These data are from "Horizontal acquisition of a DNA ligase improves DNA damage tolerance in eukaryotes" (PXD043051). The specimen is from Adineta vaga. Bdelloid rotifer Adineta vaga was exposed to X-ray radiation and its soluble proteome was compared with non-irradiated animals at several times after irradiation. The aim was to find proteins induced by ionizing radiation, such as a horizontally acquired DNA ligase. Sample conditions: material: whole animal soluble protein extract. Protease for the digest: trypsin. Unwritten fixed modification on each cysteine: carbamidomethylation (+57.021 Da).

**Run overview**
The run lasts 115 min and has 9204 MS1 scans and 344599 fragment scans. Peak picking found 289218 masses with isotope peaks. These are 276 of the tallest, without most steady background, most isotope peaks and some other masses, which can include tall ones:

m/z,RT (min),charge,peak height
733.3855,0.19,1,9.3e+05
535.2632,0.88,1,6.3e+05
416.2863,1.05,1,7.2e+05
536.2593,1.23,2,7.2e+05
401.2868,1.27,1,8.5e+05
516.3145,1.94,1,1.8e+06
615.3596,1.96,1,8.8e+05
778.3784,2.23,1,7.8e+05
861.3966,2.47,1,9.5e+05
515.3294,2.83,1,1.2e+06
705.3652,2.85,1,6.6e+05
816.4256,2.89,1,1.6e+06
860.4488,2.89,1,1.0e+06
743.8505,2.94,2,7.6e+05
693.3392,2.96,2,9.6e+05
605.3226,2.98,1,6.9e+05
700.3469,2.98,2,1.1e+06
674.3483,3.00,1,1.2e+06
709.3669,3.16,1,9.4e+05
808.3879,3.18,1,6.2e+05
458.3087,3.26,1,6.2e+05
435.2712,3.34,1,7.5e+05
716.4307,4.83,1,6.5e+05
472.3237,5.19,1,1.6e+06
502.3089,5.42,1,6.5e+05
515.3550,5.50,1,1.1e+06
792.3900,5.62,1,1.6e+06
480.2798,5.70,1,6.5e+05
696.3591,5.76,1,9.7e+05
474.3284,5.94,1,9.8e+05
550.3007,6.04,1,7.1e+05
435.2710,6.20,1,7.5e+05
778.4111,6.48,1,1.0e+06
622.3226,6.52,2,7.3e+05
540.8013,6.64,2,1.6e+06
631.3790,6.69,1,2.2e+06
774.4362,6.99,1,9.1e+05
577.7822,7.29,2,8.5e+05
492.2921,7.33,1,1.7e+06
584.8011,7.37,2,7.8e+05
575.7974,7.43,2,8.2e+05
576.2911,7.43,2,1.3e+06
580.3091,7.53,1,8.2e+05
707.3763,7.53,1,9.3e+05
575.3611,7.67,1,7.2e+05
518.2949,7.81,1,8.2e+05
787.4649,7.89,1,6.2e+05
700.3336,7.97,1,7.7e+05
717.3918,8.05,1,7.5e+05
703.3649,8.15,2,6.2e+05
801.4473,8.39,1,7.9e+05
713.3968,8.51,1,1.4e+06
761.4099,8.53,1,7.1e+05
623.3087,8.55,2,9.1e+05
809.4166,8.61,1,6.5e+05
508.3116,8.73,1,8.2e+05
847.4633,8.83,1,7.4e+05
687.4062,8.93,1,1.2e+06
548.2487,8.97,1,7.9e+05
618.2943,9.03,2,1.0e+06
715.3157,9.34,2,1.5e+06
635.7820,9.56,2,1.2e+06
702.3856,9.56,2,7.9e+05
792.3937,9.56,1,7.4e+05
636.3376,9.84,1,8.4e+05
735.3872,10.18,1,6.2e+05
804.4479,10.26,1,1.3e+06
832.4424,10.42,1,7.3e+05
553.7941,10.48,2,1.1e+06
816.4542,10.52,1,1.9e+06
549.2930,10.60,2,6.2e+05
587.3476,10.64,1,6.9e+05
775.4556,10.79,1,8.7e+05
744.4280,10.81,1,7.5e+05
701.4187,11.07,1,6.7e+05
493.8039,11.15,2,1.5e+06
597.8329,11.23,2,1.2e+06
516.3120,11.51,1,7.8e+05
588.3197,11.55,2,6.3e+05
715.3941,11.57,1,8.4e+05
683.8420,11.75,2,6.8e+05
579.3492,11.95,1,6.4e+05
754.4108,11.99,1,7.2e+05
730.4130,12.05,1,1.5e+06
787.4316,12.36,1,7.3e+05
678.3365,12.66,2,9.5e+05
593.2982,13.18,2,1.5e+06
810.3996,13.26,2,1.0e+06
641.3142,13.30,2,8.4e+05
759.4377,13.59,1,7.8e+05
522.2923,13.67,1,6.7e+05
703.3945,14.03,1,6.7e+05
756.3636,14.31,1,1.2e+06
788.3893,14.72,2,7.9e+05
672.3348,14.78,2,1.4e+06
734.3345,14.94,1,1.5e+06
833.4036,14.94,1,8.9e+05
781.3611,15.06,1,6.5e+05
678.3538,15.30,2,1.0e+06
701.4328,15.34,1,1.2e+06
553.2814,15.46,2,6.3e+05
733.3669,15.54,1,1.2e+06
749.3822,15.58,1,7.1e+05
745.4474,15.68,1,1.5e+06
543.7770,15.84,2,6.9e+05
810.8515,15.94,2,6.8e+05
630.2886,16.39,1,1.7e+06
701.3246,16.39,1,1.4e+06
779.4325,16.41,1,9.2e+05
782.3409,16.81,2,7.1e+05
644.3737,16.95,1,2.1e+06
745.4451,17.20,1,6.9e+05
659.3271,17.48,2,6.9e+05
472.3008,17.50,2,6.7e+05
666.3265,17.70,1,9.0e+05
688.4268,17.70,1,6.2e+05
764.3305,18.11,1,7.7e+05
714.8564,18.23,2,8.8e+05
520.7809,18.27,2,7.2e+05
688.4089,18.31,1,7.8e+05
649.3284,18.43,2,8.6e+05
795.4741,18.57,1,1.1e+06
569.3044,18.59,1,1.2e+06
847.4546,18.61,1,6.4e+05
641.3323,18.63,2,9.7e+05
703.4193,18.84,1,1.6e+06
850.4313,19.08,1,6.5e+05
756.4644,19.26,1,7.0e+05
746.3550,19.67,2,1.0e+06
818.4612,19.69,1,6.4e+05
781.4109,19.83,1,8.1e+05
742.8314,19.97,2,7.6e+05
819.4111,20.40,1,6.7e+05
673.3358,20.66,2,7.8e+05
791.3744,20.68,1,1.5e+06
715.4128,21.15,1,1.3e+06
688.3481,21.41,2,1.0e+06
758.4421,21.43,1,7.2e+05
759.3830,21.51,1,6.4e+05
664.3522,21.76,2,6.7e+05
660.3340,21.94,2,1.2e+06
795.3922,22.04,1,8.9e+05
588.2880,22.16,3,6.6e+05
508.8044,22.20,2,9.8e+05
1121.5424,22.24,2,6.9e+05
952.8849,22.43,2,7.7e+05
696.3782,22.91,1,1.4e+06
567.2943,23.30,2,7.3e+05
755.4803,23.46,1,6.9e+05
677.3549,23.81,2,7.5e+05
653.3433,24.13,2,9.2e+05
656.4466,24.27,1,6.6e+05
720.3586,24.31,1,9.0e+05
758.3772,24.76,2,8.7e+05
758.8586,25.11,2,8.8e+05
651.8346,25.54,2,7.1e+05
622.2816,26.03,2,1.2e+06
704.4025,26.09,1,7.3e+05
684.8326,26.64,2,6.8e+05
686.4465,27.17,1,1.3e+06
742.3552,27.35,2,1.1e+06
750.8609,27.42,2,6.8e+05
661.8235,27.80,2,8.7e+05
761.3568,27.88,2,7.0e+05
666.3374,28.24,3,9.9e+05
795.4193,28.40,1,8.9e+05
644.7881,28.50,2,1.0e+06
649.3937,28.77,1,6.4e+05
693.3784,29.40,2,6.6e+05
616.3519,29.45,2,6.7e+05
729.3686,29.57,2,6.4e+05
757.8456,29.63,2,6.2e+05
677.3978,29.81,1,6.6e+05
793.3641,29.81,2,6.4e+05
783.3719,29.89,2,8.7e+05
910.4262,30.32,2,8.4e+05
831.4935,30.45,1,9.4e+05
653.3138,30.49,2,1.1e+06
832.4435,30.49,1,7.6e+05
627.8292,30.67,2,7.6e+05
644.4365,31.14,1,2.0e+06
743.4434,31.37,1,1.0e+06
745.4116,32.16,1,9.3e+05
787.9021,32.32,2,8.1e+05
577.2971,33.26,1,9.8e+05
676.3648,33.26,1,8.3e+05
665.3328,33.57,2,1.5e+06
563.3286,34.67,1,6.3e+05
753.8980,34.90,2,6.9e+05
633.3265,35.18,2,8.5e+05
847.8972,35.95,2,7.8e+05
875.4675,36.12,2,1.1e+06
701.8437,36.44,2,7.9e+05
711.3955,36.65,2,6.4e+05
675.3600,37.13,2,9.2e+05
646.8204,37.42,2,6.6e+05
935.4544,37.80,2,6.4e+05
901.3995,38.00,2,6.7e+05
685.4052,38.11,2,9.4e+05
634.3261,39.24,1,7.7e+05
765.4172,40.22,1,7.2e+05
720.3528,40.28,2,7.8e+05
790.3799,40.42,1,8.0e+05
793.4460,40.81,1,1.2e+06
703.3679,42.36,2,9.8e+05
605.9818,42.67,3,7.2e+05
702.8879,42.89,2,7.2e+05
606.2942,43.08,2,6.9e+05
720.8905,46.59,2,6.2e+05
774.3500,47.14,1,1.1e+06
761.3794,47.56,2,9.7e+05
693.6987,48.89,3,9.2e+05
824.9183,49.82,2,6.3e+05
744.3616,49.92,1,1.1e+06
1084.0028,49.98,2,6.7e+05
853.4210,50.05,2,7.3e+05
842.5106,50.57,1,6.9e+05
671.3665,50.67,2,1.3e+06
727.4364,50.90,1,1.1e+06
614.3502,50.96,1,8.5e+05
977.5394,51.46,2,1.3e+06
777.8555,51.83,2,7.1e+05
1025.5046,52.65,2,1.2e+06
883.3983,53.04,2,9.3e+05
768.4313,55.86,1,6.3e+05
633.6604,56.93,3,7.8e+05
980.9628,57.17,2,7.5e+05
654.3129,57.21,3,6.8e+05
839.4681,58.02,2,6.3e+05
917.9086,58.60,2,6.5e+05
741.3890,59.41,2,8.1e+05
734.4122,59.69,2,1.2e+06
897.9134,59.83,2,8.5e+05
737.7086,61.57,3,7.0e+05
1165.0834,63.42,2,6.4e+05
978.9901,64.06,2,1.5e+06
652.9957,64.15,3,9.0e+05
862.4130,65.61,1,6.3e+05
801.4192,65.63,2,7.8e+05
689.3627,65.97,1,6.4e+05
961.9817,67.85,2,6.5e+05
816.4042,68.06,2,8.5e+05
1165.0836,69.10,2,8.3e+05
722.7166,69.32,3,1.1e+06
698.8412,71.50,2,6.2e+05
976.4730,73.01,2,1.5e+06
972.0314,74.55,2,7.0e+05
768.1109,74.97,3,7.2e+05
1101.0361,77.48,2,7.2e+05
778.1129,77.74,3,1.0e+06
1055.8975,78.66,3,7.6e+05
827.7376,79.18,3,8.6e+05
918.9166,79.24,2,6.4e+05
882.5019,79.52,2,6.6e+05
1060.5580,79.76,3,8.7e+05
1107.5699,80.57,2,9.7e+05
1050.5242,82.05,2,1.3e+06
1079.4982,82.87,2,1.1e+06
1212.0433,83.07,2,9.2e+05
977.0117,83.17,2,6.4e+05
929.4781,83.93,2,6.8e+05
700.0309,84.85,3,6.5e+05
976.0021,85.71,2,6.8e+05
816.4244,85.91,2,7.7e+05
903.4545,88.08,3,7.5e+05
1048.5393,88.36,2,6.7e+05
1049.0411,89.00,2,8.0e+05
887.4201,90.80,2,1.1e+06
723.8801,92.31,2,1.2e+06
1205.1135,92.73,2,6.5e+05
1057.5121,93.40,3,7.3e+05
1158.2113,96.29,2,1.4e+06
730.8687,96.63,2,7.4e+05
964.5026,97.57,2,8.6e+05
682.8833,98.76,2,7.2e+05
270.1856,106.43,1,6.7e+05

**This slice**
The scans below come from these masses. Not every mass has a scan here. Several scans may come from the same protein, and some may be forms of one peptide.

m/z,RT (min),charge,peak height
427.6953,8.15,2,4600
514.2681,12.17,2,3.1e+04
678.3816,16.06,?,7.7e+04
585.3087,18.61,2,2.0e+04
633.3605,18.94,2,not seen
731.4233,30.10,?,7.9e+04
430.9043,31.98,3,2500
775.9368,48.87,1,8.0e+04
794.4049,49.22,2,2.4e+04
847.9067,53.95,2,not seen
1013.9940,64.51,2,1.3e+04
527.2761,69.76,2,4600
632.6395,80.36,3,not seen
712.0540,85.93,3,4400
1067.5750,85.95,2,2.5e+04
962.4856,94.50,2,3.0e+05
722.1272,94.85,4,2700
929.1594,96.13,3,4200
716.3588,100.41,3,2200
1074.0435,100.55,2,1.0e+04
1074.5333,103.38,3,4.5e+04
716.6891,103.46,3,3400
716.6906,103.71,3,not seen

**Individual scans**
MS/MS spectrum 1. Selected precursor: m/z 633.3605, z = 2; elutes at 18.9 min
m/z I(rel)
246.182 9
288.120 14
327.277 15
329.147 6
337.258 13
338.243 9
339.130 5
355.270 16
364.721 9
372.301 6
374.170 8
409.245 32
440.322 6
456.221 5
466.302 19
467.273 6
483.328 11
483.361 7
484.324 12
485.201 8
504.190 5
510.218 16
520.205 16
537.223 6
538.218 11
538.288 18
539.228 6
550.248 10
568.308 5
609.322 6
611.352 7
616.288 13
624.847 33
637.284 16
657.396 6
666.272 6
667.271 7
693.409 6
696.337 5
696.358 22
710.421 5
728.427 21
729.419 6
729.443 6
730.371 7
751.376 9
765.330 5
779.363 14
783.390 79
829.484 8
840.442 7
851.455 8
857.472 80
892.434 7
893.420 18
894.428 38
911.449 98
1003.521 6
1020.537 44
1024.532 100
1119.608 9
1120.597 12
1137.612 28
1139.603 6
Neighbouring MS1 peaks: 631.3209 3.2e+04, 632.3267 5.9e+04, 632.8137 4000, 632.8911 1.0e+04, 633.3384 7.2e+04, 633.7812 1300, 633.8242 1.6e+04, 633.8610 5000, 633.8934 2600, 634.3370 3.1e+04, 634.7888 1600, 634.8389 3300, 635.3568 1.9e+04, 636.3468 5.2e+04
Assignments:
246.182: y2 +VK
409.245: y3 +Y
538.288: y4 +E
609.322: y5 +A
696.358: y6 +S
783.390: y7 +S
911.449: y8 +Q
456.221: y8 2+
1024.532: y9 +I
1137.612: y10 +L
355.270: b3 +KLI
483.328: b4 +Q
657.396: b6 +SS
728.427: b7 +A
364.721: b7 2+
857.472: b8 +E
1020.537: b9 +Y
1119.608: b10 +V
894.428: y8-NH3
1120.597: y10-NH3
337.258: b3-H2O
338.243: b3-NH3
466.302: b4-NH3
710.421: b7-H2O
840.442: b8-NH3
1003.521: b9-NH3
327.277: a3
829.484: a8
624.847: precursor-NH3 2+
288.120: internal SAE
374.170: internal QSSA
Proposed sequence: KLIQSSAEYVK
Estimated confidence: 0.99
Protein: Protein-serine/threonine kinase (EDS130_LOCUS2987, A0A813QA22, Adineta ricciae)

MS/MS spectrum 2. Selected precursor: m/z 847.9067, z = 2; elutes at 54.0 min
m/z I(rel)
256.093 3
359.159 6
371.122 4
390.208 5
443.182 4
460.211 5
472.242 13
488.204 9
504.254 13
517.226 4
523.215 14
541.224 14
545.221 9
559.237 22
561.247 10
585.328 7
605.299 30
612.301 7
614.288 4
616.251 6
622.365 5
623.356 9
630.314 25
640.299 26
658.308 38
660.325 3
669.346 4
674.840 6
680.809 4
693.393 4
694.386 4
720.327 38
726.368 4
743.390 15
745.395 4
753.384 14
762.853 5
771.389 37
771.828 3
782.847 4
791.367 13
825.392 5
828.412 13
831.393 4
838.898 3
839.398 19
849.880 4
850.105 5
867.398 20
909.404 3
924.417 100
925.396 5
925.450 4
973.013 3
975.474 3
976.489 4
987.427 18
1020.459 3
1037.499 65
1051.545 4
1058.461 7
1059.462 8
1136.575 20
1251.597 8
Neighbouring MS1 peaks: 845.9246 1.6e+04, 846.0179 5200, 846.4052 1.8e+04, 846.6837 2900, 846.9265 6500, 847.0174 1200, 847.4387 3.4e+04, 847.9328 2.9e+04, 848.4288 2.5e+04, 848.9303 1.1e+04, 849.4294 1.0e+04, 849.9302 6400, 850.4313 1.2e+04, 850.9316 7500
Assignments:
390.208: y3 +QSR
504.254: y4 +N
605.299: y5 +T
720.327: y6 +D
867.398: y7 +F
924.417: y8 +G
1037.499: y9 +L
1136.575: y10 +V
1251.597: y11 +D
762.853: y14 2+ +EGS
791.367: y15 2+ +G
559.237: b6
658.308: b7 +V
771.389: b8 +L
828.412: b9 +G
975.474: b10 +F
782.847: y15-NH3 2+
541.224: b6-H2O
640.299: b7-H2O
753.384: b8-H2O
630.314: a7
743.390: a8
838.898: precursor-H2O 2+
839.398: precursor-NH3 2+
359.159: internal GSDV
Proposed sequence: LGEGSDVLGFDTNQSR
Estimated confidence: 0.99
Protein: DUF4037 domain-containing protein (EDS130_LOCUS39610, A0A815PRW2, Adineta ricciae)

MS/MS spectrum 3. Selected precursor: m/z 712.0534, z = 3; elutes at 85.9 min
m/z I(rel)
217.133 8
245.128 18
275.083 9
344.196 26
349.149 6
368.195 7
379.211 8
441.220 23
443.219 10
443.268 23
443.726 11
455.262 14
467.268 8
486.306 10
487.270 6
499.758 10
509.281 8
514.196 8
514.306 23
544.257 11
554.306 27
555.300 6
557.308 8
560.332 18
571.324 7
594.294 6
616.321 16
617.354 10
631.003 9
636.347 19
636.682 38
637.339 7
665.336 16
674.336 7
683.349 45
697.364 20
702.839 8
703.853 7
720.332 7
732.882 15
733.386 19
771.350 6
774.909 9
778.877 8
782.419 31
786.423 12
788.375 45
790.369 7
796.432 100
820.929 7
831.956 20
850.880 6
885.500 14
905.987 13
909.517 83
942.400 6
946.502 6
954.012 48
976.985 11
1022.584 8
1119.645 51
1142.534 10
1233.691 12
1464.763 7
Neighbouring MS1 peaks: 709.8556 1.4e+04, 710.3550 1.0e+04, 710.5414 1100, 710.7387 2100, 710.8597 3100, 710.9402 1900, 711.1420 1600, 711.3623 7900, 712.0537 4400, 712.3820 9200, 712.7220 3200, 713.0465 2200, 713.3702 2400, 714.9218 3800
Assignments:
441.220: y3 +HER
554.306: y4 +L
683.349: y5 +E
796.432: y6 +L
909.517: y7 +L
455.262: y7 2+
1119.645: y9 +PL
560.332: y9 2+
1233.691: y10 +N
617.354: y10 2+
697.364: y11 2+ +C
1464.763: y12 +A
732.882: y12 2+
782.419: y13 2+ +V
831.956: y14 2+ +V
954.012: y16 2+ +PF
636.347: y16 3+
571.324: b5
665.336: y5-H2O
217.133: internal PF-CO
245.128: internal PF
275.083: internal CN
344.196: internal PFV
443.268: internal PFVV
514.306: internal PFVVA
674.336: internal PFVVAC
636.682: y16 3+ isotope
733.386: y12 2+ isotope
Proposed sequence: NLPFVVACNPLLLELHER
Estimated confidence: 0.99
Protein: Protein-serine/threonine kinase (EDS130_LOCUS2987, A0A813QA22, Adineta ricciae)

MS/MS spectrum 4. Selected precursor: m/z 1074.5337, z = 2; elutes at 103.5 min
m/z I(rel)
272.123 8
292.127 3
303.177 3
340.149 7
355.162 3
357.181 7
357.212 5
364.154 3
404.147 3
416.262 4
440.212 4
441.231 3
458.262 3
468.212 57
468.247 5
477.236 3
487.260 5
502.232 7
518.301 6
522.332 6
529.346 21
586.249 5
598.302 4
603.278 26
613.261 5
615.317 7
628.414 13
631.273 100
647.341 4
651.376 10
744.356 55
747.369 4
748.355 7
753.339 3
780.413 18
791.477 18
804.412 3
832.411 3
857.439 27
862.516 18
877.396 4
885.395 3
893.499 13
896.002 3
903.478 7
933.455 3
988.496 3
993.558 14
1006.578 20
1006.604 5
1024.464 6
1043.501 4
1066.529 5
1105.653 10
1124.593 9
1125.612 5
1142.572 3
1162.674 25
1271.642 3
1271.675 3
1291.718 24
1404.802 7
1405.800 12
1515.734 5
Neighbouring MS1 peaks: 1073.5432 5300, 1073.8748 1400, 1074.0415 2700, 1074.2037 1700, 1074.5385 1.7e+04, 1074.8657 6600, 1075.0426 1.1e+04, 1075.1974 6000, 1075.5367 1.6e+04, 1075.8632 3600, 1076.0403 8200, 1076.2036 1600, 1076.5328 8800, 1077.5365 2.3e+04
Assignments:
303.177: y2 +QR
416.262: y3 +L
529.346: y4 +L
628.414: y5 +V
791.477: y6 +Y
862.516: y7 +A
993.558: y8 +M
1124.593: y9 +M
1271.675: y10 +F
1515.734: y12 +DE
988.496: y16 2+
272.123: b3 +N(+0.98)GV
748.355: b7
877.396: b8 +E
1024.464: b9 +F
468.247: b5-H2O
615.317: b6-H2O
364.154: internal TFD
477.236: internal LTFD
Proposed sequence: N(+0.98)GVLTFDEFMMAYVLLQR
Estimated confidence: 0.99
Protein: EF-hand domain-containing protein (EDS130_LOCUS24039, A0A814UVM1, Adineta ricciae)

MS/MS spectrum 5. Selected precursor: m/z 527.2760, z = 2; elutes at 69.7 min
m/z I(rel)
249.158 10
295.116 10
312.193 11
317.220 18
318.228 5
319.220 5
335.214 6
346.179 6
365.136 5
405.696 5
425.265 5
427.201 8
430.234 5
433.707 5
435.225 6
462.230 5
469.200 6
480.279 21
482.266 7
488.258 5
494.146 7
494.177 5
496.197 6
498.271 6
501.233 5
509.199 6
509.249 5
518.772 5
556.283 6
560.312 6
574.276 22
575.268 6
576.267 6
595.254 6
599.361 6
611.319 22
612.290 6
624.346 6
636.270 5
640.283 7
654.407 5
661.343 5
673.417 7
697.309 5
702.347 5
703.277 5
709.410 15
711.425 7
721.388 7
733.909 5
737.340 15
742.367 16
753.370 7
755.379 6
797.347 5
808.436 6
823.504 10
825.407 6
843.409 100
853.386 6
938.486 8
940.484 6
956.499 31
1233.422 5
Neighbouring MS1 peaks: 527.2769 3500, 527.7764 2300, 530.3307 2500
Assignments:
317.220: y3 +IGK
480.279: y4 +Y
611.319: y5 +M
742.367: y6 +M
843.409: y7 +T
956.499: y8 +L
312.193: b3 +PLT
574.276: b5 +MM
737.340: b6 +Y
825.407: y7-H2O
938.486: y8-H2O
346.179: internal LTM
Proposed sequence: PLTMMYIGK
Estimated confidence: 0.99
Protein: Protein-serine/threonine kinase (EDS130_LOCUS2987, A0A813QA22, Adineta ricciae)

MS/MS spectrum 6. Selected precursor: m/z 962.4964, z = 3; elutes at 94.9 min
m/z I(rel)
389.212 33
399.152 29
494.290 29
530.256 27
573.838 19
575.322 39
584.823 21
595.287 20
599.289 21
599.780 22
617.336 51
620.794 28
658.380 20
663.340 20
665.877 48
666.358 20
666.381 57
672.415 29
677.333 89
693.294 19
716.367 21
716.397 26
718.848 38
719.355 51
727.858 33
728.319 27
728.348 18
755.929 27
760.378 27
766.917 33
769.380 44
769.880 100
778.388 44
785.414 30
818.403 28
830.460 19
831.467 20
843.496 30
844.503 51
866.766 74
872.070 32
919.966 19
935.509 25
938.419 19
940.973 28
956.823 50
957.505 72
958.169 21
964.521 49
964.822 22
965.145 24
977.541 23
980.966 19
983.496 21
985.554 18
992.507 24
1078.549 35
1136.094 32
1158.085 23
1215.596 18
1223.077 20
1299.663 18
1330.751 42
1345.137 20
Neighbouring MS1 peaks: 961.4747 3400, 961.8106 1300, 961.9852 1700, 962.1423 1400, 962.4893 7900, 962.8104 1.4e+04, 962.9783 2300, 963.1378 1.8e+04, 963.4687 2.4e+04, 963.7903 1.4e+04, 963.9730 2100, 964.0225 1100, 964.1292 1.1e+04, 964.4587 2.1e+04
Assignments:
617.336: y5
843.496: y7 +II
1330.751: y11
665.877: y11 2+
716.397: y12 2+ +T
766.917: y13 2+ +T
620.794: b11 2+
677.333: b12 2+ +I
727.858: b13 2+ +T
778.388: b14 2+ +T
1078.549: b19 2+
728.348: b7-H2O
530.256: b10-H2O 2+
718.848: b13-H2O 2+
769.380: b14-H2O 2+
956.823: precursor-NH3 3+
666.381: y11 2+ isotope
719.355: b13-H2O 2+ isotope
Proposed sequence: IDGHVHSSFPYITTPLNYIIPEMLK
Estimated confidence: 0.90
Protein: a variant or close relative of Protein-serine/threonine kinase (EDS130_LOCUS2987, A0A813QA22, Adineta ricciae)

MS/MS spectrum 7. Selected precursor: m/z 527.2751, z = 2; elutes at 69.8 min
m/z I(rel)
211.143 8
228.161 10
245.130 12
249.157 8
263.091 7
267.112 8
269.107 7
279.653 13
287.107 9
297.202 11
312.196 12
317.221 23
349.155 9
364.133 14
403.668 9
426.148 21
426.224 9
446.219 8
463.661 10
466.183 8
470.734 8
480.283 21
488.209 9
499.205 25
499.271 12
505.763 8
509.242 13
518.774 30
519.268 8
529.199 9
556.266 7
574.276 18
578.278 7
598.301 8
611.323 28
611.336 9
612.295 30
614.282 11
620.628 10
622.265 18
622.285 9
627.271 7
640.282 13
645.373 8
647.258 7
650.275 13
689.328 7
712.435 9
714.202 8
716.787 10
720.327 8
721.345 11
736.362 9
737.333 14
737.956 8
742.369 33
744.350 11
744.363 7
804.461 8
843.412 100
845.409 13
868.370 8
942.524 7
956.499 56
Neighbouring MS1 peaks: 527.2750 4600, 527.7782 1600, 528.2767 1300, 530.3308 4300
The same precursor as scan 5 and at about the same time. The peaks in common include that scan's b5, b6, y3, y4, y5, y6, y7 and y8.
Assignments:
317.221: y3 +IGK
480.283: y4 +Y
611.323: y5 +M
742.369: y6 +M
843.412: y7 +T
956.499: y8 +L
211.143: b2 +PL
312.196: b3 +T
574.276: b5 +MM
737.333: b6 +Y
556.266: b5-H2O
518.774: precursor-NH3 2+
Proposed sequence: PLTMMYIGK
Estimated confidence: 0.99
Protein: Protein-serine/threonine kinase (EDS130_LOCUS2987, A0A813QA22, Adineta ricciae)

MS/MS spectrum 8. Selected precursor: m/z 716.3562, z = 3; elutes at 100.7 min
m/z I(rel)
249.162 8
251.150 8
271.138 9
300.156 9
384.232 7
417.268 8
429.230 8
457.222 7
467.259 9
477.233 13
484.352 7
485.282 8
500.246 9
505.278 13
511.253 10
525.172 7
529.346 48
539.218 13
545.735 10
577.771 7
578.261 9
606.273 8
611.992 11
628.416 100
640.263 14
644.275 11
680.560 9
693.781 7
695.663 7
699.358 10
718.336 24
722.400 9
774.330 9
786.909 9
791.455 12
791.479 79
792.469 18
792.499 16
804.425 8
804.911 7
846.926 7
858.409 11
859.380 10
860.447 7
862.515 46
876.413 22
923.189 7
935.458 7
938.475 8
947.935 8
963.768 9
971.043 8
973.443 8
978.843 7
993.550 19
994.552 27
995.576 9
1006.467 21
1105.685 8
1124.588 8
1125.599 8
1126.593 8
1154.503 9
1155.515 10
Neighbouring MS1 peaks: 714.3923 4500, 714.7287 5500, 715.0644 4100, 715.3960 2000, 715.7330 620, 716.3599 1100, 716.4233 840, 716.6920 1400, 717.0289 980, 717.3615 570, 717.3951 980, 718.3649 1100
Compared with scan 4, this peptide measures about 1.01 Da lighter. Recurring here: that scan's y4, y5, y6, y7, y8 and y9.
Assignments:
529.346: y4
628.416: y5 +V
791.479: y6 +Y
862.515: y7 +A
993.550: y8 +M
1124.588: y9 +M
271.138: b3 +NGV
876.413: b8
1154.503: b10 +FM
467.259: b5-H2O
858.409: b8-H2O
859.380: b8-NH3
1006.467: b9-NH3
477.233: internal LTFD
539.218: internal FDEF
1125.599: y9 isotope
1126.593: y9 2nd isotope
1155.515: b10 isotope
Proposed sequence: NGVLTFDEFMMAYVLLQR
Estimated confidence: 0.90
Protein: EF-hand domain-containing protein (EDS130_LOCUS24039, A0A814UVM1, Adineta ricciae)

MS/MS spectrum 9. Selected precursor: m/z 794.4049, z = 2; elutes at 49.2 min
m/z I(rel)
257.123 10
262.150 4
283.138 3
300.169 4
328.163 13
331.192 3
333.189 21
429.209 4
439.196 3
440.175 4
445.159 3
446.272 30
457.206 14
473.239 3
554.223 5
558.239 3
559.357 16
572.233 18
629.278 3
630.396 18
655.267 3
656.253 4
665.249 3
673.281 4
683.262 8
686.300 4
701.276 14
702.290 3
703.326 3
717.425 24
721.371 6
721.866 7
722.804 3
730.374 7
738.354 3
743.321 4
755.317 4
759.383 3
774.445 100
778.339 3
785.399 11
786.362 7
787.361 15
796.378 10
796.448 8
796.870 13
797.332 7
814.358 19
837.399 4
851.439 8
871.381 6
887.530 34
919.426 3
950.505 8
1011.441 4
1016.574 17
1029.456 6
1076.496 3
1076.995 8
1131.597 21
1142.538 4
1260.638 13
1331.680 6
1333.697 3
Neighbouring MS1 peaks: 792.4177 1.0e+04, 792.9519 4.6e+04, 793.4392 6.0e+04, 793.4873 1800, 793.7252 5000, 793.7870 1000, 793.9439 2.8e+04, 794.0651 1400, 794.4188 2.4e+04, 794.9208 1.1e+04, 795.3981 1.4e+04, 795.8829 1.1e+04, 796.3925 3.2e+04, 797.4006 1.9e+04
Assignments:
262.150: y2 +SR
333.189: y3 +A
446.272: y4 +I
559.357: y5 +I
630.396: y6 +A
717.425: y7 +S
774.445: y8 +G
887.530: y9 +L
1016.574: y10 +E
1131.597: y11 +D
1260.638: y12 +E
1331.680: y13 +A
730.374: y14 2+ +Q
257.123: b3 +AGQ
328.163: b4 +A
457.206: b5 +E
572.233: b6 +D
701.276: b7 +E
814.358: b8 +L
871.381: b9 +G
1029.456: b11 +SA
1142.538: b12 +I
721.371: y14-H2O 2+
721.866: y14-NH3 2+
439.196: b5-H2O
440.175: b5-NH3
554.223: b6-H2O
683.262: b7-H2O
797.332: b8-NH3
1011.441: b11-H2O
300.169: a4
429.209: a5
673.281: a7
786.362: a8
785.399: precursor-H2O 2+
445.159: internal AEDE
Proposed sequence: AGQAEDELGSAIIASR
Estimated confidence: 0.99
Protein: DUF4037 domain-containing protein (EDS130_LOCUS39610, A0A815PRW2, Adineta ricciae)

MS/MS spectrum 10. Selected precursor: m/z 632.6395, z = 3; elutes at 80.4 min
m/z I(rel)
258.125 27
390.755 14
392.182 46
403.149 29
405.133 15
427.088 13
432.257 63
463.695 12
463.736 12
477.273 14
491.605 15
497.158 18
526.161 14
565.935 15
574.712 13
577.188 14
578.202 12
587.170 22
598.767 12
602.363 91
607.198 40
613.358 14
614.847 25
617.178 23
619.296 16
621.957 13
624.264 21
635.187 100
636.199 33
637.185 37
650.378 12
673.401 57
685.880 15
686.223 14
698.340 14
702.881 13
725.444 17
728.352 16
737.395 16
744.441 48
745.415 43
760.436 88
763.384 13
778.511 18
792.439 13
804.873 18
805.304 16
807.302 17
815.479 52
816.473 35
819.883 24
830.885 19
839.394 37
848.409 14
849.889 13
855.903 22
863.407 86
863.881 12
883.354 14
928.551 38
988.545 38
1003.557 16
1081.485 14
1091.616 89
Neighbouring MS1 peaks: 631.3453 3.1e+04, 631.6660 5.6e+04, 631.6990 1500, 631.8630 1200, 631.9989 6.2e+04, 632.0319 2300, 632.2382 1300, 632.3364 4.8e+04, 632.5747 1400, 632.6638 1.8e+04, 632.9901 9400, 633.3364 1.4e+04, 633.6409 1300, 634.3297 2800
Assignments: none
Proposed sequence: no confident match

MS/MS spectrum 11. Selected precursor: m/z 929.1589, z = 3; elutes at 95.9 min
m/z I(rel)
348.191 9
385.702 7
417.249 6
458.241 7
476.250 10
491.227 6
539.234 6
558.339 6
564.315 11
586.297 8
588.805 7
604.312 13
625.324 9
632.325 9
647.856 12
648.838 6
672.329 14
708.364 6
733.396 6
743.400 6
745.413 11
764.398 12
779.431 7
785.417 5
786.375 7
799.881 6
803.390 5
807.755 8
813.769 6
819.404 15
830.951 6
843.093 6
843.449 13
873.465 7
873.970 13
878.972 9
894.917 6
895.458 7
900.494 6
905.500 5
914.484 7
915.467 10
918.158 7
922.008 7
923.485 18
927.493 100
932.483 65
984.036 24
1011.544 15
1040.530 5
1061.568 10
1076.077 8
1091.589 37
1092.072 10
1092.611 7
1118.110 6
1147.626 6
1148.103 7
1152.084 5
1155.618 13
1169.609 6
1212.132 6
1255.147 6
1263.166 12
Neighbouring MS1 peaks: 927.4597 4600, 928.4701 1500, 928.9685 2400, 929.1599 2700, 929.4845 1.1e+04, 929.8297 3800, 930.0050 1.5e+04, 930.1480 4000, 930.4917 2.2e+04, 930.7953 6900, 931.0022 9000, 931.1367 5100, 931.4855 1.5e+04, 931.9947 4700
Assignments:
417.249: y3 +IER
564.315: y4 +F
764.398: y6 +EA
1040.530: y8 +LY
648.838: y10 2+ +QQ
878.972: y14 2+
927.493: y15 2+ +P
984.036: y16 2+ +L
1091.589: y18 2+ +SQ
1155.618: y19 2+ +Q
1263.166: y21 2+ +SQ
348.191: b3 +LFS
476.250: b4 +Q
604.312: b5 +Q
819.404: b7 +SQ
932.483: b8 +L
632.325: b11 2+ +PPH
745.413: b13 2+ +II
873.465: b15 2+ +QQ
1011.544: b17 2+ +LY
1076.077: b18 2+ +E
458.241: b4-H2O
586.297: b5-H2O
914.484: b8-H2O
915.467: b8-NH3
923.485: precursor-NH3 3+
491.227: internal FSQQ
558.339: internal PPHII
873.970: b15 2+ isotope
Proposed sequence: LFSQQSQLPPHIIQQLYEAFIER
Estimated confidence: 0.99
Protein: EF-hand domain-containing protein (EDS130_LOCUS24039, A0A814UVM1, Adineta ricciae)

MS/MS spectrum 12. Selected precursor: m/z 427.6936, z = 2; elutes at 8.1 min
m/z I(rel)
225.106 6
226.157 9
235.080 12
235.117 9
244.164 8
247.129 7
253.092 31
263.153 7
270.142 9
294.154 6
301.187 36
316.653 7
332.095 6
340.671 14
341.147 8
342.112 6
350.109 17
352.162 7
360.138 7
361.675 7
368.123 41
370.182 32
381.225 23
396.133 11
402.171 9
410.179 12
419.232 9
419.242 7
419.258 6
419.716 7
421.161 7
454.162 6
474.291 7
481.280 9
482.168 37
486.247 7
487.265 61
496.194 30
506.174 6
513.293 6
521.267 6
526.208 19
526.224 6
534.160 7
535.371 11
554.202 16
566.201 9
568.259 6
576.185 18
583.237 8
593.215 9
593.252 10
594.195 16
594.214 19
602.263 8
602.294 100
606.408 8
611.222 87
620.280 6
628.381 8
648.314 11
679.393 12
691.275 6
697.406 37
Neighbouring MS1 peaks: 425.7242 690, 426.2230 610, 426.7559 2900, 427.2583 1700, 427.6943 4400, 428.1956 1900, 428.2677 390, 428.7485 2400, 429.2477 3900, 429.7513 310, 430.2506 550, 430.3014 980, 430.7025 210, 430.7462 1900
Assignments:
244.164: y2 +PK
301.187: y3 +G
487.265: y4 +W
602.294: y5 +D
370.182: y6 2+ +H
253.092: b2 +DH
368.123: b3 +D
554.202: b4 +W
611.222: b5 +G
226.157: y2-H2O
235.080: b2-H2O
350.109: b3-H2O
593.215: b5-H2O
526.208: a4
496.194: internal HDWG
Proposed sequence: DHDWGPK
Estimated confidence: 0.99
Protein: DUF4037 domain-containing protein (EDS130_LOCUS39610, A0A815PRW2, Adineta ricciae)

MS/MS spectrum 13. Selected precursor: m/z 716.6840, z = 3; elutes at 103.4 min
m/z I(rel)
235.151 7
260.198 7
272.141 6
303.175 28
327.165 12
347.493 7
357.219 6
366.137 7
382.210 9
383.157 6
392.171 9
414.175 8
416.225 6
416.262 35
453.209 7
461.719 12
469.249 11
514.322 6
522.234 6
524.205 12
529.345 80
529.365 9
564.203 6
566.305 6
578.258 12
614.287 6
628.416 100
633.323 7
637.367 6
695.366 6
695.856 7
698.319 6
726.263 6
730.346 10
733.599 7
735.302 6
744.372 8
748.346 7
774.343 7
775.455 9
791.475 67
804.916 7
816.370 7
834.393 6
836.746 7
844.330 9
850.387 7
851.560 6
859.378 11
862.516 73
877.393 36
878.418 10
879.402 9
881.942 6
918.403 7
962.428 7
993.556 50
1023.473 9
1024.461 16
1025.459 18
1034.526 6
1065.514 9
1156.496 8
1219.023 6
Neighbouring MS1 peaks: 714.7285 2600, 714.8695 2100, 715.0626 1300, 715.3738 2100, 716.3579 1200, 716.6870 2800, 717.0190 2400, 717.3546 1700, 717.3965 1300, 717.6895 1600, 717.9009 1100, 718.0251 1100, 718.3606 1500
Same neutral mass as scan 4, at another charge and at about the same time. The peaks in common include that scan's b9, y2, y3, y4, y5, y6, y7 and y8.
Assignments:
303.175: y2 +QR
416.262: y3 +L
529.345: y4 +L
628.416: y5 +V
791.475: y6 +Y
862.516: y7 +A
993.556: y8 +M
633.323: b6
748.346: b7 +D
877.393: b8 +E
1024.461: b9 +F
730.346: b7-H2O
859.378: b8-H2O
1025.459: b9 isotope
Proposed sequence: N(+0.98)GVLTFDEFMMAYVLLQR
Estimated confidence: 0.98
Protein: EF-hand domain-containing protein (EDS130_LOCUS24039, A0A814UVM1, Adineta ricciae)

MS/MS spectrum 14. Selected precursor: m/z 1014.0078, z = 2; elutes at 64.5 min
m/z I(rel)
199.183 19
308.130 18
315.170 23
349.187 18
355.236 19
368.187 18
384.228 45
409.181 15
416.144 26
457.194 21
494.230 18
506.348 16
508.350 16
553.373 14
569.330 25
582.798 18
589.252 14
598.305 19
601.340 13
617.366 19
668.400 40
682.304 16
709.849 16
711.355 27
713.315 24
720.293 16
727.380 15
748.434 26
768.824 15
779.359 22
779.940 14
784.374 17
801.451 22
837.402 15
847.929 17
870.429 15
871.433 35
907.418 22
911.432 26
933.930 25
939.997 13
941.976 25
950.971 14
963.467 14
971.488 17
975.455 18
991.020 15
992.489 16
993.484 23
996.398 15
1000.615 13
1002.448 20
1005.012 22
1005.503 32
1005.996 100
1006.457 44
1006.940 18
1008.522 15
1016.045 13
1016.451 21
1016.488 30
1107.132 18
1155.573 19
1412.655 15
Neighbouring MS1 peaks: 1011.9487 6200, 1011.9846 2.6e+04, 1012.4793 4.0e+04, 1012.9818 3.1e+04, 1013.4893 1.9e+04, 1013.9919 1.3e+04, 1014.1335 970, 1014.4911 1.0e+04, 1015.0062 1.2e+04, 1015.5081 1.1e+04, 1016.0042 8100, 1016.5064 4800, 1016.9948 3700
Assignments: none
Proposed sequence: none found

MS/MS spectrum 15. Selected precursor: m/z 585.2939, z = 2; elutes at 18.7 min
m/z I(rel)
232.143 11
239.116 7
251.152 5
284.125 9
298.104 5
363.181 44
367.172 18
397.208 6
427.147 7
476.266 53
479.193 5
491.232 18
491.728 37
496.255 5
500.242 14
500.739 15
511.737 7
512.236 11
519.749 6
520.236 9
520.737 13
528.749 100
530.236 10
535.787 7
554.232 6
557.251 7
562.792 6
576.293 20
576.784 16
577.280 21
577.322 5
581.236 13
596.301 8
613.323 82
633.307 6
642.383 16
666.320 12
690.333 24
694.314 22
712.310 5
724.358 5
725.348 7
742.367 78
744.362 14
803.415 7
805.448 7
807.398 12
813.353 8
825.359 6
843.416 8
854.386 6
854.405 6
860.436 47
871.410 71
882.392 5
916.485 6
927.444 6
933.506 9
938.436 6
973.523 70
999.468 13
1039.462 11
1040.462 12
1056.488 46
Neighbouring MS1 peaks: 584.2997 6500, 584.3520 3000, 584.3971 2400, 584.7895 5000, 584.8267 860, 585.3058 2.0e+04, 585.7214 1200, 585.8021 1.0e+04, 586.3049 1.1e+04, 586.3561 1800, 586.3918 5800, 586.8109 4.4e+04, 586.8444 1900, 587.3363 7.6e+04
Assignments:
232.143: y2 +GR
363.181: y3 +M
476.266: y4 +L
613.323: y5 +H
742.367: y6 +E
871.410: y7 +E
999.468: y8 +Q
500.242: y8 2+
1056.488: y9 +G
528.749: y9 2+
557.251: b5
694.314: b6 +H
807.398: b7 +L
938.436: b8 +M
596.301: y5-NH3
724.358: y6-H2O
725.348: y6-NH3
854.386: y7-NH3
491.232: y8-H2O 2+
491.728: y8-NH3 2+
1039.462: y9-NH3
519.749: y9-H2O 2+
520.236: y9-NH3 2+
666.320: a6
251.152: internal HL
500.739: y8 2+ isotope
1040.462: y9-NH3 isotope
Proposed sequence: IGQEEHLMGR
Estimated confidence: 0.99
Protein: a variant or close relative of DUF4037 domain-containing protein (EDS130_LOCUS39610, A0A815PRW2, Adineta ricciae)

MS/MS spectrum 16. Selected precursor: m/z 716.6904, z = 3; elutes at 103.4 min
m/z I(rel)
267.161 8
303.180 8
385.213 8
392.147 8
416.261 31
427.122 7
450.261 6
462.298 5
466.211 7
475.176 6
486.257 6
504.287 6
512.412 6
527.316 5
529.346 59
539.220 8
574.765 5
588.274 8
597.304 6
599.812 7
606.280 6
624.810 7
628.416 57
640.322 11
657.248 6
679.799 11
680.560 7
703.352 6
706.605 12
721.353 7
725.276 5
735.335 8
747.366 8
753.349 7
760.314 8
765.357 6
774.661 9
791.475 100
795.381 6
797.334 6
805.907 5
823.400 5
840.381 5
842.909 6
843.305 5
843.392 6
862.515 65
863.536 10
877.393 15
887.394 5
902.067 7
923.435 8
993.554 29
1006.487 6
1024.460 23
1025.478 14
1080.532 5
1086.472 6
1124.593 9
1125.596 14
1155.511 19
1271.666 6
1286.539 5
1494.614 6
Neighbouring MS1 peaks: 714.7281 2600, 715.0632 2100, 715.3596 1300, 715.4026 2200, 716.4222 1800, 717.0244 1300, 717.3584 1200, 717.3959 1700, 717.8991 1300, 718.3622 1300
The same neutral mass as scan 4, in a different charge state and at about the same time. The peaks in common include that scan's y3, y4, y5, y6, y7, y8, y9 and y10.
Assignments:
303.180: y2 +QR
416.261: y3 +L
529.346: y4 +L
628.416: y5 +V
791.475: y6 +Y
862.515: y7 +A
993.554: y8 +M
1124.593: y9 +M
1271.666: y10 +F
385.213: b4
486.257: b5 +T
877.393: b8 +FDE
1024.460: b9 +F
1155.511: b10 +M
1286.539: b11 +M
823.400: y13-NH3 2+
392.147: internal FDE
Proposed sequence: N(+0.98)GVLTFDEFMMAYVLLQR
Estimated confidence: 0.95
Protein: EF-hand domain-containing protein (EDS130_LOCUS24039, A0A814UVM1, Adineta ricciae)

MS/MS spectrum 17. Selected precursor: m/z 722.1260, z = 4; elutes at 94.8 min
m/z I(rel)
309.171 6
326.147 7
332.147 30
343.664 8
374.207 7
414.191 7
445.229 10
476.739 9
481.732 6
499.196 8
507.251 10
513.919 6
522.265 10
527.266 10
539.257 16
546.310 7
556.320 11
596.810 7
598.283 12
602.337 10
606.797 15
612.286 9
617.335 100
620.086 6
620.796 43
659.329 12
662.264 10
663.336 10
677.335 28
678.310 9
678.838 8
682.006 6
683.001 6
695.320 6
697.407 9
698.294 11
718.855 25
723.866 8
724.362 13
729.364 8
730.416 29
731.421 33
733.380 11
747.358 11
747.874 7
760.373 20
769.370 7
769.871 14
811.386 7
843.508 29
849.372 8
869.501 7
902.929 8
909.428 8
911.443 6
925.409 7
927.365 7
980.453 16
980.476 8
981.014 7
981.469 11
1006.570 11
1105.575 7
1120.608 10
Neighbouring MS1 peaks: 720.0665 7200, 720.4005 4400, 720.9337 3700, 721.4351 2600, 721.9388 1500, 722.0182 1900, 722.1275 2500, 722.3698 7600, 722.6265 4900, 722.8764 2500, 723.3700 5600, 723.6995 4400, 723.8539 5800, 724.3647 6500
Same neutral mass as scan 6, at another charge and at about the same time. The peaks in common include that scan's b11 2+, b12 2+, y5 and y7.
Assignments:
617.335: y5
309.171: y5 2+
730.416: y6 +I
843.508: y7 +I
1006.570: y8 +Y
1120.608: y9 +N
522.265: b5
659.329: b6 +H
980.453: b9 +SSF
539.257: b10 2+ +P
620.796: b11 2+ +Y
414.191: b11 3+
677.335: b12 2+ +I
374.207: y3-NH3
1105.575: y19-NH3 2+
481.732: b9-H2O 2+
718.855: b13-H2O 2+
769.370: b14-H2O 2+
Proposed sequence: IDGHVHSSFPYITTPLNYIIPEMLK
Estimated confidence: 0.90
Protein: a variant or close relative of Protein-serine/threonine kinase (EDS130_LOCUS2987, A0A813QA22, Adineta ricciae)

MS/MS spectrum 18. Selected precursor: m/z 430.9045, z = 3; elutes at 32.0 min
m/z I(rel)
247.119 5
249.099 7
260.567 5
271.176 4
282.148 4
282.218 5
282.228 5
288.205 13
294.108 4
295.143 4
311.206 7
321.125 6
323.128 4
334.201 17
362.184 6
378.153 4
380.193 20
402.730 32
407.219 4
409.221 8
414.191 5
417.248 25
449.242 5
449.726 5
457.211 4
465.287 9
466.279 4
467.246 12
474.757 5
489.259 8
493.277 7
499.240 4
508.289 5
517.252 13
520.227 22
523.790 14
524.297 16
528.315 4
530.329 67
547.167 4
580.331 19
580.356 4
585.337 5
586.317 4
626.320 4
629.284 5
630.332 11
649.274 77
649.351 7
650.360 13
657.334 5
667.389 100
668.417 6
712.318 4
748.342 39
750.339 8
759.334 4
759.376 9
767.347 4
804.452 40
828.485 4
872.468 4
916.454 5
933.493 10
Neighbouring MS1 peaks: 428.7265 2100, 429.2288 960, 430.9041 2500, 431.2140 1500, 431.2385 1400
Assignments:
288.205: y2 +LR
417.248: y3 +E
530.329: y4 +I
667.389: y5 +H
334.201: y5 2+
804.452: y6 +H
402.730: y6 2+
933.493: y7 +E
467.246: y7 2+
523.790: y8 2+ +I
580.331: y9 2+ +L
271.176: y2-NH3
650.360: y5-NH3
916.454: y7-NH3
362.184: internal IEH-H2O
380.193: internal IEH
493.277: internal LIEH
517.252: internal IEHH
Proposed sequence: MLIEHHIELR
Estimated confidence: 0.99
Protein: Protein-serine/threonine kinase (EDS130_LOCUS2987, A0A813QA22, Adineta ricciae)

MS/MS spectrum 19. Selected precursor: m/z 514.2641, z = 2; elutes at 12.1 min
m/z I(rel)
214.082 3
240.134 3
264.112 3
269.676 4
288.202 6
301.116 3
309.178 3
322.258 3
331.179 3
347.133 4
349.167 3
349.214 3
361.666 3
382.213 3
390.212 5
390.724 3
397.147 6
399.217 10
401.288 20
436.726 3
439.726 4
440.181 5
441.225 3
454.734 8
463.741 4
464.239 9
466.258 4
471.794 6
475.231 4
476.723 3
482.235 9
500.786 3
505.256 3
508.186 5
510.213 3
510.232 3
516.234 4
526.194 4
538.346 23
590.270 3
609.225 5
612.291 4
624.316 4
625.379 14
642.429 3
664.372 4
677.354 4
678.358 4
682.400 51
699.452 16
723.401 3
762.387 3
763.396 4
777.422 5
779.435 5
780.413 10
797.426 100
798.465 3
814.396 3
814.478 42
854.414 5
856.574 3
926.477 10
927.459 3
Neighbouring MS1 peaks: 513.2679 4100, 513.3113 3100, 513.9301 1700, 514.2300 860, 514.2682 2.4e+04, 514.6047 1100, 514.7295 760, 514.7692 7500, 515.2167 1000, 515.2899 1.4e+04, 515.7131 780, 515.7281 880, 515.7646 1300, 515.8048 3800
Assignments:
288.202: y2 +LR
401.288: y3 +L
538.346: y4 +H
269.676: y4 2+
625.379: y5 +S
682.400: y6 +G
797.426: y7 +D
399.217: y7 2+
926.477: y8 +E
463.741: y8 2+
390.212: y7-H2O 2+
454.734: y8-H2O 2+
609.225: b6-H2O
505.256: precursor-H2O 2+
397.147: internal DGSH
Proposed sequence: TEDGSHLLR
Estimated confidence: 0.99
Protein: Protein-serine/threonine kinase (EDS130_LOCUS2987, A0A813QA22, Adineta ricciae)

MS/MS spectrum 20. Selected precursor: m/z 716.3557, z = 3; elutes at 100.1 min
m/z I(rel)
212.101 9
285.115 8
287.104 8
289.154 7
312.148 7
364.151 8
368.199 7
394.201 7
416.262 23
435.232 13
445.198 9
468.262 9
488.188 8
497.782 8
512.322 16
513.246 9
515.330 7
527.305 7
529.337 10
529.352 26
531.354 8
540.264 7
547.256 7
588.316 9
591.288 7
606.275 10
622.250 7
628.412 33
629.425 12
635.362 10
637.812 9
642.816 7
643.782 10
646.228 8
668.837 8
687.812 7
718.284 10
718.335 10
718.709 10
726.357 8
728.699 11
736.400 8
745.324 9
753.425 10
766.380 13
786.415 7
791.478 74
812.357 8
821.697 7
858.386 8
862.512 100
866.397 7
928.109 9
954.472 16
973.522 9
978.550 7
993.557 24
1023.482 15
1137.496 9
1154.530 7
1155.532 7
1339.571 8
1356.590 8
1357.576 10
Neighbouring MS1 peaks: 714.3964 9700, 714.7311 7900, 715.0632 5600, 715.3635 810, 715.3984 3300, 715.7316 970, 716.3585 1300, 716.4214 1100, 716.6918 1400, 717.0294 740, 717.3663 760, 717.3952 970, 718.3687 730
The same precursor as scan 8. The peaks in common include scan 8's y4, y5, y6, y7 and y8.
Assignments:
416.262: y3 +LQR
529.352: y4 +L
628.412: y5 +V
791.478: y6 +Y
862.512: y7 +A
993.557: y8 +M
1023.482: b9
1154.530: b10 +M
1356.590: b12 +MA
512.322: y4-NH3
858.386: b8-H2O
1137.496: b10-NH3
1339.571: b12-NH3
364.151: internal TFD
1155.532: b10 isotope
Proposed sequence: NGVLTFDEFMMAYVLLQR
Estimated confidence: 0.90
Protein: EF-hand domain-containing protein (EDS130_LOCUS24039, A0A814UVM1, Adineta ricciae)

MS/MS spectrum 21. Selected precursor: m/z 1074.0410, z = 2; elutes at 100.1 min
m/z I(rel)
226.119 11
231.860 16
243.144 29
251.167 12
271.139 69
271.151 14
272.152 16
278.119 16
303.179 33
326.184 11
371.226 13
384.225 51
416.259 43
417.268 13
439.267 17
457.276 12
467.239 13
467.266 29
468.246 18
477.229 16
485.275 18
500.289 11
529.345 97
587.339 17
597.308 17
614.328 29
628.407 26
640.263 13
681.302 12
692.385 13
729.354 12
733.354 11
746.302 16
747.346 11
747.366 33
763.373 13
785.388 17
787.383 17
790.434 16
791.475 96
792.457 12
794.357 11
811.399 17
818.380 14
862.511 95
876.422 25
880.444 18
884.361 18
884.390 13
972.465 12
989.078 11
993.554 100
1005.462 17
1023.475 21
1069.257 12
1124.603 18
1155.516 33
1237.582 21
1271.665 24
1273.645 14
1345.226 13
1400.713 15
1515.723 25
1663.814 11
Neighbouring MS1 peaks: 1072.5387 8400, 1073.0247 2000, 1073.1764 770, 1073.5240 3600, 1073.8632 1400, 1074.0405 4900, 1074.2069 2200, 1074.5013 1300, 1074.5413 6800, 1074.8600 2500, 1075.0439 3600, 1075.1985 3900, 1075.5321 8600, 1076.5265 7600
Same neutral mass as scan 8, at another charge. Recurring here: scan 8's b3, b8, y4, y5, y6, y7, y8 and y9.
Assignments:
303.179: y2 +QR
416.259: y3 +L
529.345: y4 +L
628.407: y5 +V
791.475: y6 +Y
862.511: y7 +A
993.554: y8 +M
1124.603: y9 +M
1271.665: y10 +F
1400.713: y11 +E
1515.723: y12 +D
271.139: b3 +NGV
384.225: b4 +L
485.275: b5 +T
747.366: b7 +FD
876.422: b8 +E
1023.475: b9 +F
467.266: b5-H2O
468.246: b5-NH3
614.328: b6-H2O
729.354: b7-H2O
1005.462: b9-H2O
243.144: a3
457.276: a5
371.226: internal GVLT
Proposed sequence: NGVLTFDEFMMAYVLLQR
Estimated confidence: 0.99
Protein: EF-hand domain-containing protein (EDS130_LOCUS24039, A0A814UVM1, Adineta ricciae)

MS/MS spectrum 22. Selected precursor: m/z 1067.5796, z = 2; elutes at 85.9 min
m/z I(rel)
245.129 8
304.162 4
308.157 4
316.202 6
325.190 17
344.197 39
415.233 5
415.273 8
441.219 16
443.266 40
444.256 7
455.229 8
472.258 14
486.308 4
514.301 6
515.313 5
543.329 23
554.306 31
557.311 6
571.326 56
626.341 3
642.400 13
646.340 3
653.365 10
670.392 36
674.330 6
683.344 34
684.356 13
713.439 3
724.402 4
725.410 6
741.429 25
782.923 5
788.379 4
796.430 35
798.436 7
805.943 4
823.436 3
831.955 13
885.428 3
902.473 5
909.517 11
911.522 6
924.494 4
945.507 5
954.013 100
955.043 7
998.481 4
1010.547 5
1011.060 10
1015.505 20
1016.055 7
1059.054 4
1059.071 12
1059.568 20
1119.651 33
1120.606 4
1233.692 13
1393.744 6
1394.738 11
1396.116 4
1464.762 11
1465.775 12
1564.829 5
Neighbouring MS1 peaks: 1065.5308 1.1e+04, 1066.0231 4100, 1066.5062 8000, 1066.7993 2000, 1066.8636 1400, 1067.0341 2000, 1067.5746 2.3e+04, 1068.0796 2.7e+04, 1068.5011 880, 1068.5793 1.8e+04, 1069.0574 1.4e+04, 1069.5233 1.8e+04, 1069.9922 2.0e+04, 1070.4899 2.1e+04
Same neutral mass as scan 3, at another charge and at about the same time. The peaks in common include scan 3's y5, y6, y7, y9, y10, y12, y14 2+ and y16 2+.
Assignments:
304.162: y2 +ER
441.219: y3 +H
554.306: y4 +L
683.344: y5 +E
796.430: y6 +L
909.517: y7 +L
1119.651: y9 +PL
1233.692: y10 +N
1393.744: y11 +C
1464.762: y12 +A
831.955: y14 2+ +VV
954.013: y16 2+ +PF
1010.547: y17 2+ +L
325.190: b3 +NLP
472.258: b4 +F
571.326: b5 +V
670.392: b6 +V
741.429: b7 +A
1015.505: b9 +CN
823.436: y14-NH3 2+
945.507: y16-NH3 2+
308.157: b3-NH3
455.229: b4-NH3
653.365: b6-NH3
724.402: b7-NH3
998.481: b9-NH3
543.329: a5
642.400: a6
713.439: a7
1059.071: precursor-NH3 2+
245.129: internal PF
344.197: internal PFV
443.266: internal PFVV
514.301: internal PFVVA
674.330: internal PFVVAC
1059.568: precursor-NH3 2+ isotope
1465.775: y12 isotope
Proposed sequence: NLPFVVACNPLLLELHER
Estimated confidence: 0.99
Protein: Protein-serine/threonine kinase (EDS130_LOCUS2987, A0A813QA22, Adineta ricciae)

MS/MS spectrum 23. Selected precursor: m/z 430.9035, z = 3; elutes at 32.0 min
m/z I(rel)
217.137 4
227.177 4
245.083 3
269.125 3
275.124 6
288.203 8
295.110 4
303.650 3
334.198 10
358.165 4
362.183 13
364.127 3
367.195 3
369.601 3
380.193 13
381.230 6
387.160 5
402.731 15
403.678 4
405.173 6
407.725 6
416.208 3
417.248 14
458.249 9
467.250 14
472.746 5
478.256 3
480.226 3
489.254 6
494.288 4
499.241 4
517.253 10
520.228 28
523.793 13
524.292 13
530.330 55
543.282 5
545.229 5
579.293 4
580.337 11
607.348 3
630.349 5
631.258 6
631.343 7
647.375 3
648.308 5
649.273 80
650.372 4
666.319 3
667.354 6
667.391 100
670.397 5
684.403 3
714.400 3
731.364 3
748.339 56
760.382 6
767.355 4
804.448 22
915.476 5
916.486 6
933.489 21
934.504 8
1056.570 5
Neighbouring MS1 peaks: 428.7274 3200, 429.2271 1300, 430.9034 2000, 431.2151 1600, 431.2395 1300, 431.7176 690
Same precursor as scan 18 and at about the same time. Shared peaks include that scan's y5, y5 2+, y6, y6 2+, y7, y7 2+, y8 2+ and y9 2+.
Assignments:
288.203: y2 +LR
417.248: y3 +E
530.330: y4 +I
667.391: y5 +H
334.198: y5 2+
804.448: y6 +H
402.731: y6 2+
933.489: y7 +E
467.250: y7 2+
523.793: y8 2+ +I
580.337: y9 2+ +L
650.372: y5-NH3
915.476: y7-H2O
458.249: y7-H2O 2+
217.137: a2
227.177: internal LI
275.124: internal HH
362.183: internal IEH-H2O
380.193: internal IEH
517.253: internal IEHH
524.292: y8 2+ isotope
Proposed sequence: MLIEHHIELR
Estimated confidence: 0.99
Protein: Protein-serine/threonine kinase (EDS130_LOCUS2987, A0A813QA22, Adineta ricciae)

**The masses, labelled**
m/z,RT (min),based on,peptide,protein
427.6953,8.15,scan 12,DHDWGPK,DUF4037 domain-containing protein (A0A815PRW2)
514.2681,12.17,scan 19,TEDGSHLLR,Protein-serine/threonine kinase (A0A813QA22)
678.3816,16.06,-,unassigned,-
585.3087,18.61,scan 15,IGQEEHLMGR,a variant or close relative of DUF4037 domain-containing protein (A0A815PRW2)
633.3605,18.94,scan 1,KLIQSSAEYVK,Protein-serine/threonine kinase (A0A813QA22)
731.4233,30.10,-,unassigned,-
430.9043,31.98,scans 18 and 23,MLIEHHIELR,Protein-serine/threonine kinase (A0A813QA22)
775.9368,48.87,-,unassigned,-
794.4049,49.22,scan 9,AGQAEDELGSAIIASR,DUF4037 domain-containing protein (A0A815PRW2)
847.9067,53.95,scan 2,LGEGSDVLGFDTNQSR,DUF4037 domain-containing protein (A0A815PRW2)
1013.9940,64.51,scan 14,unassigned,-
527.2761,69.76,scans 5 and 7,PLTMMYIGK,Protein-serine/threonine kinase (A0A813QA22)
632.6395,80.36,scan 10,unassigned,-
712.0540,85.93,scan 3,NLPFVVACNPLLLELHER,Protein-serine/threonine kinase (A0A813QA22)
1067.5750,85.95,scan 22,NLPFVVACNPLLLELHER,Protein-serine/threonine kinase (A0A813QA22)
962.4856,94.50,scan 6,IDGHVHSSFPYITTPLNYIIPEMLK,a variant or close relative of Protein-serine/threonine kinase (A0A813QA22)
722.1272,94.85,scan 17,IDGHVHSSFPYITTPLNYIIPEMLK,a variant or close relative of Protein-serine/threonine kinase (A0A813QA22)
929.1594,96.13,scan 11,LFSQQSQLPPHIIQQLYEAFIER,EF-hand domain-containing protein (A0A814UVM1)
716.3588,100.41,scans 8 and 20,NGVLTFDEFMMAYVLLQR,EF-hand domain-containing protein (A0A814UVM1)
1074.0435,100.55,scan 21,NGVLTFDEFMMAYVLLQR,EF-hand domain-containing protein (A0A814UVM1)
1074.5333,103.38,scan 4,N(+0.98)GVLTFDEFMMAYVLLQR,EF-hand domain-containing protein (A0A814UVM1)
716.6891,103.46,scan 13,N(+0.98)GVLTFDEFMMAYVLLQR,EF-hand domain-containing protein (A0A814UVM1)
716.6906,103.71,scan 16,N(+0.98)GVLTFDEFMMAYVLLQR,EF-hand domain-containing protein (A0A814UVM1)

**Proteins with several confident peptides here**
- Scans 1, 3, 5, 6, 7, 17, 18, 19, 22 and 23: 6 peptides of Protein-serine/threonine kinase (EDS130_LOCUS2987, A0A813QA22, Adineta ricciae) or of its close relatives.
- Scans 2, 9, 12 and 15: 4 peptides of DUF4037 domain-containing protein (EDS130_LOCUS39610, A0A815PRW2, Adineta ricciae) or of its close relatives.
- Scans 4, 8, 11, 13, 16, 20 and 21: 2 peptides of EF-hand domain-containing protein (EDS130_LOCUS24039, A0A814UVM1, Adineta ricciae). These scans cover residues 18-40 and 84-101 of its 192 residues.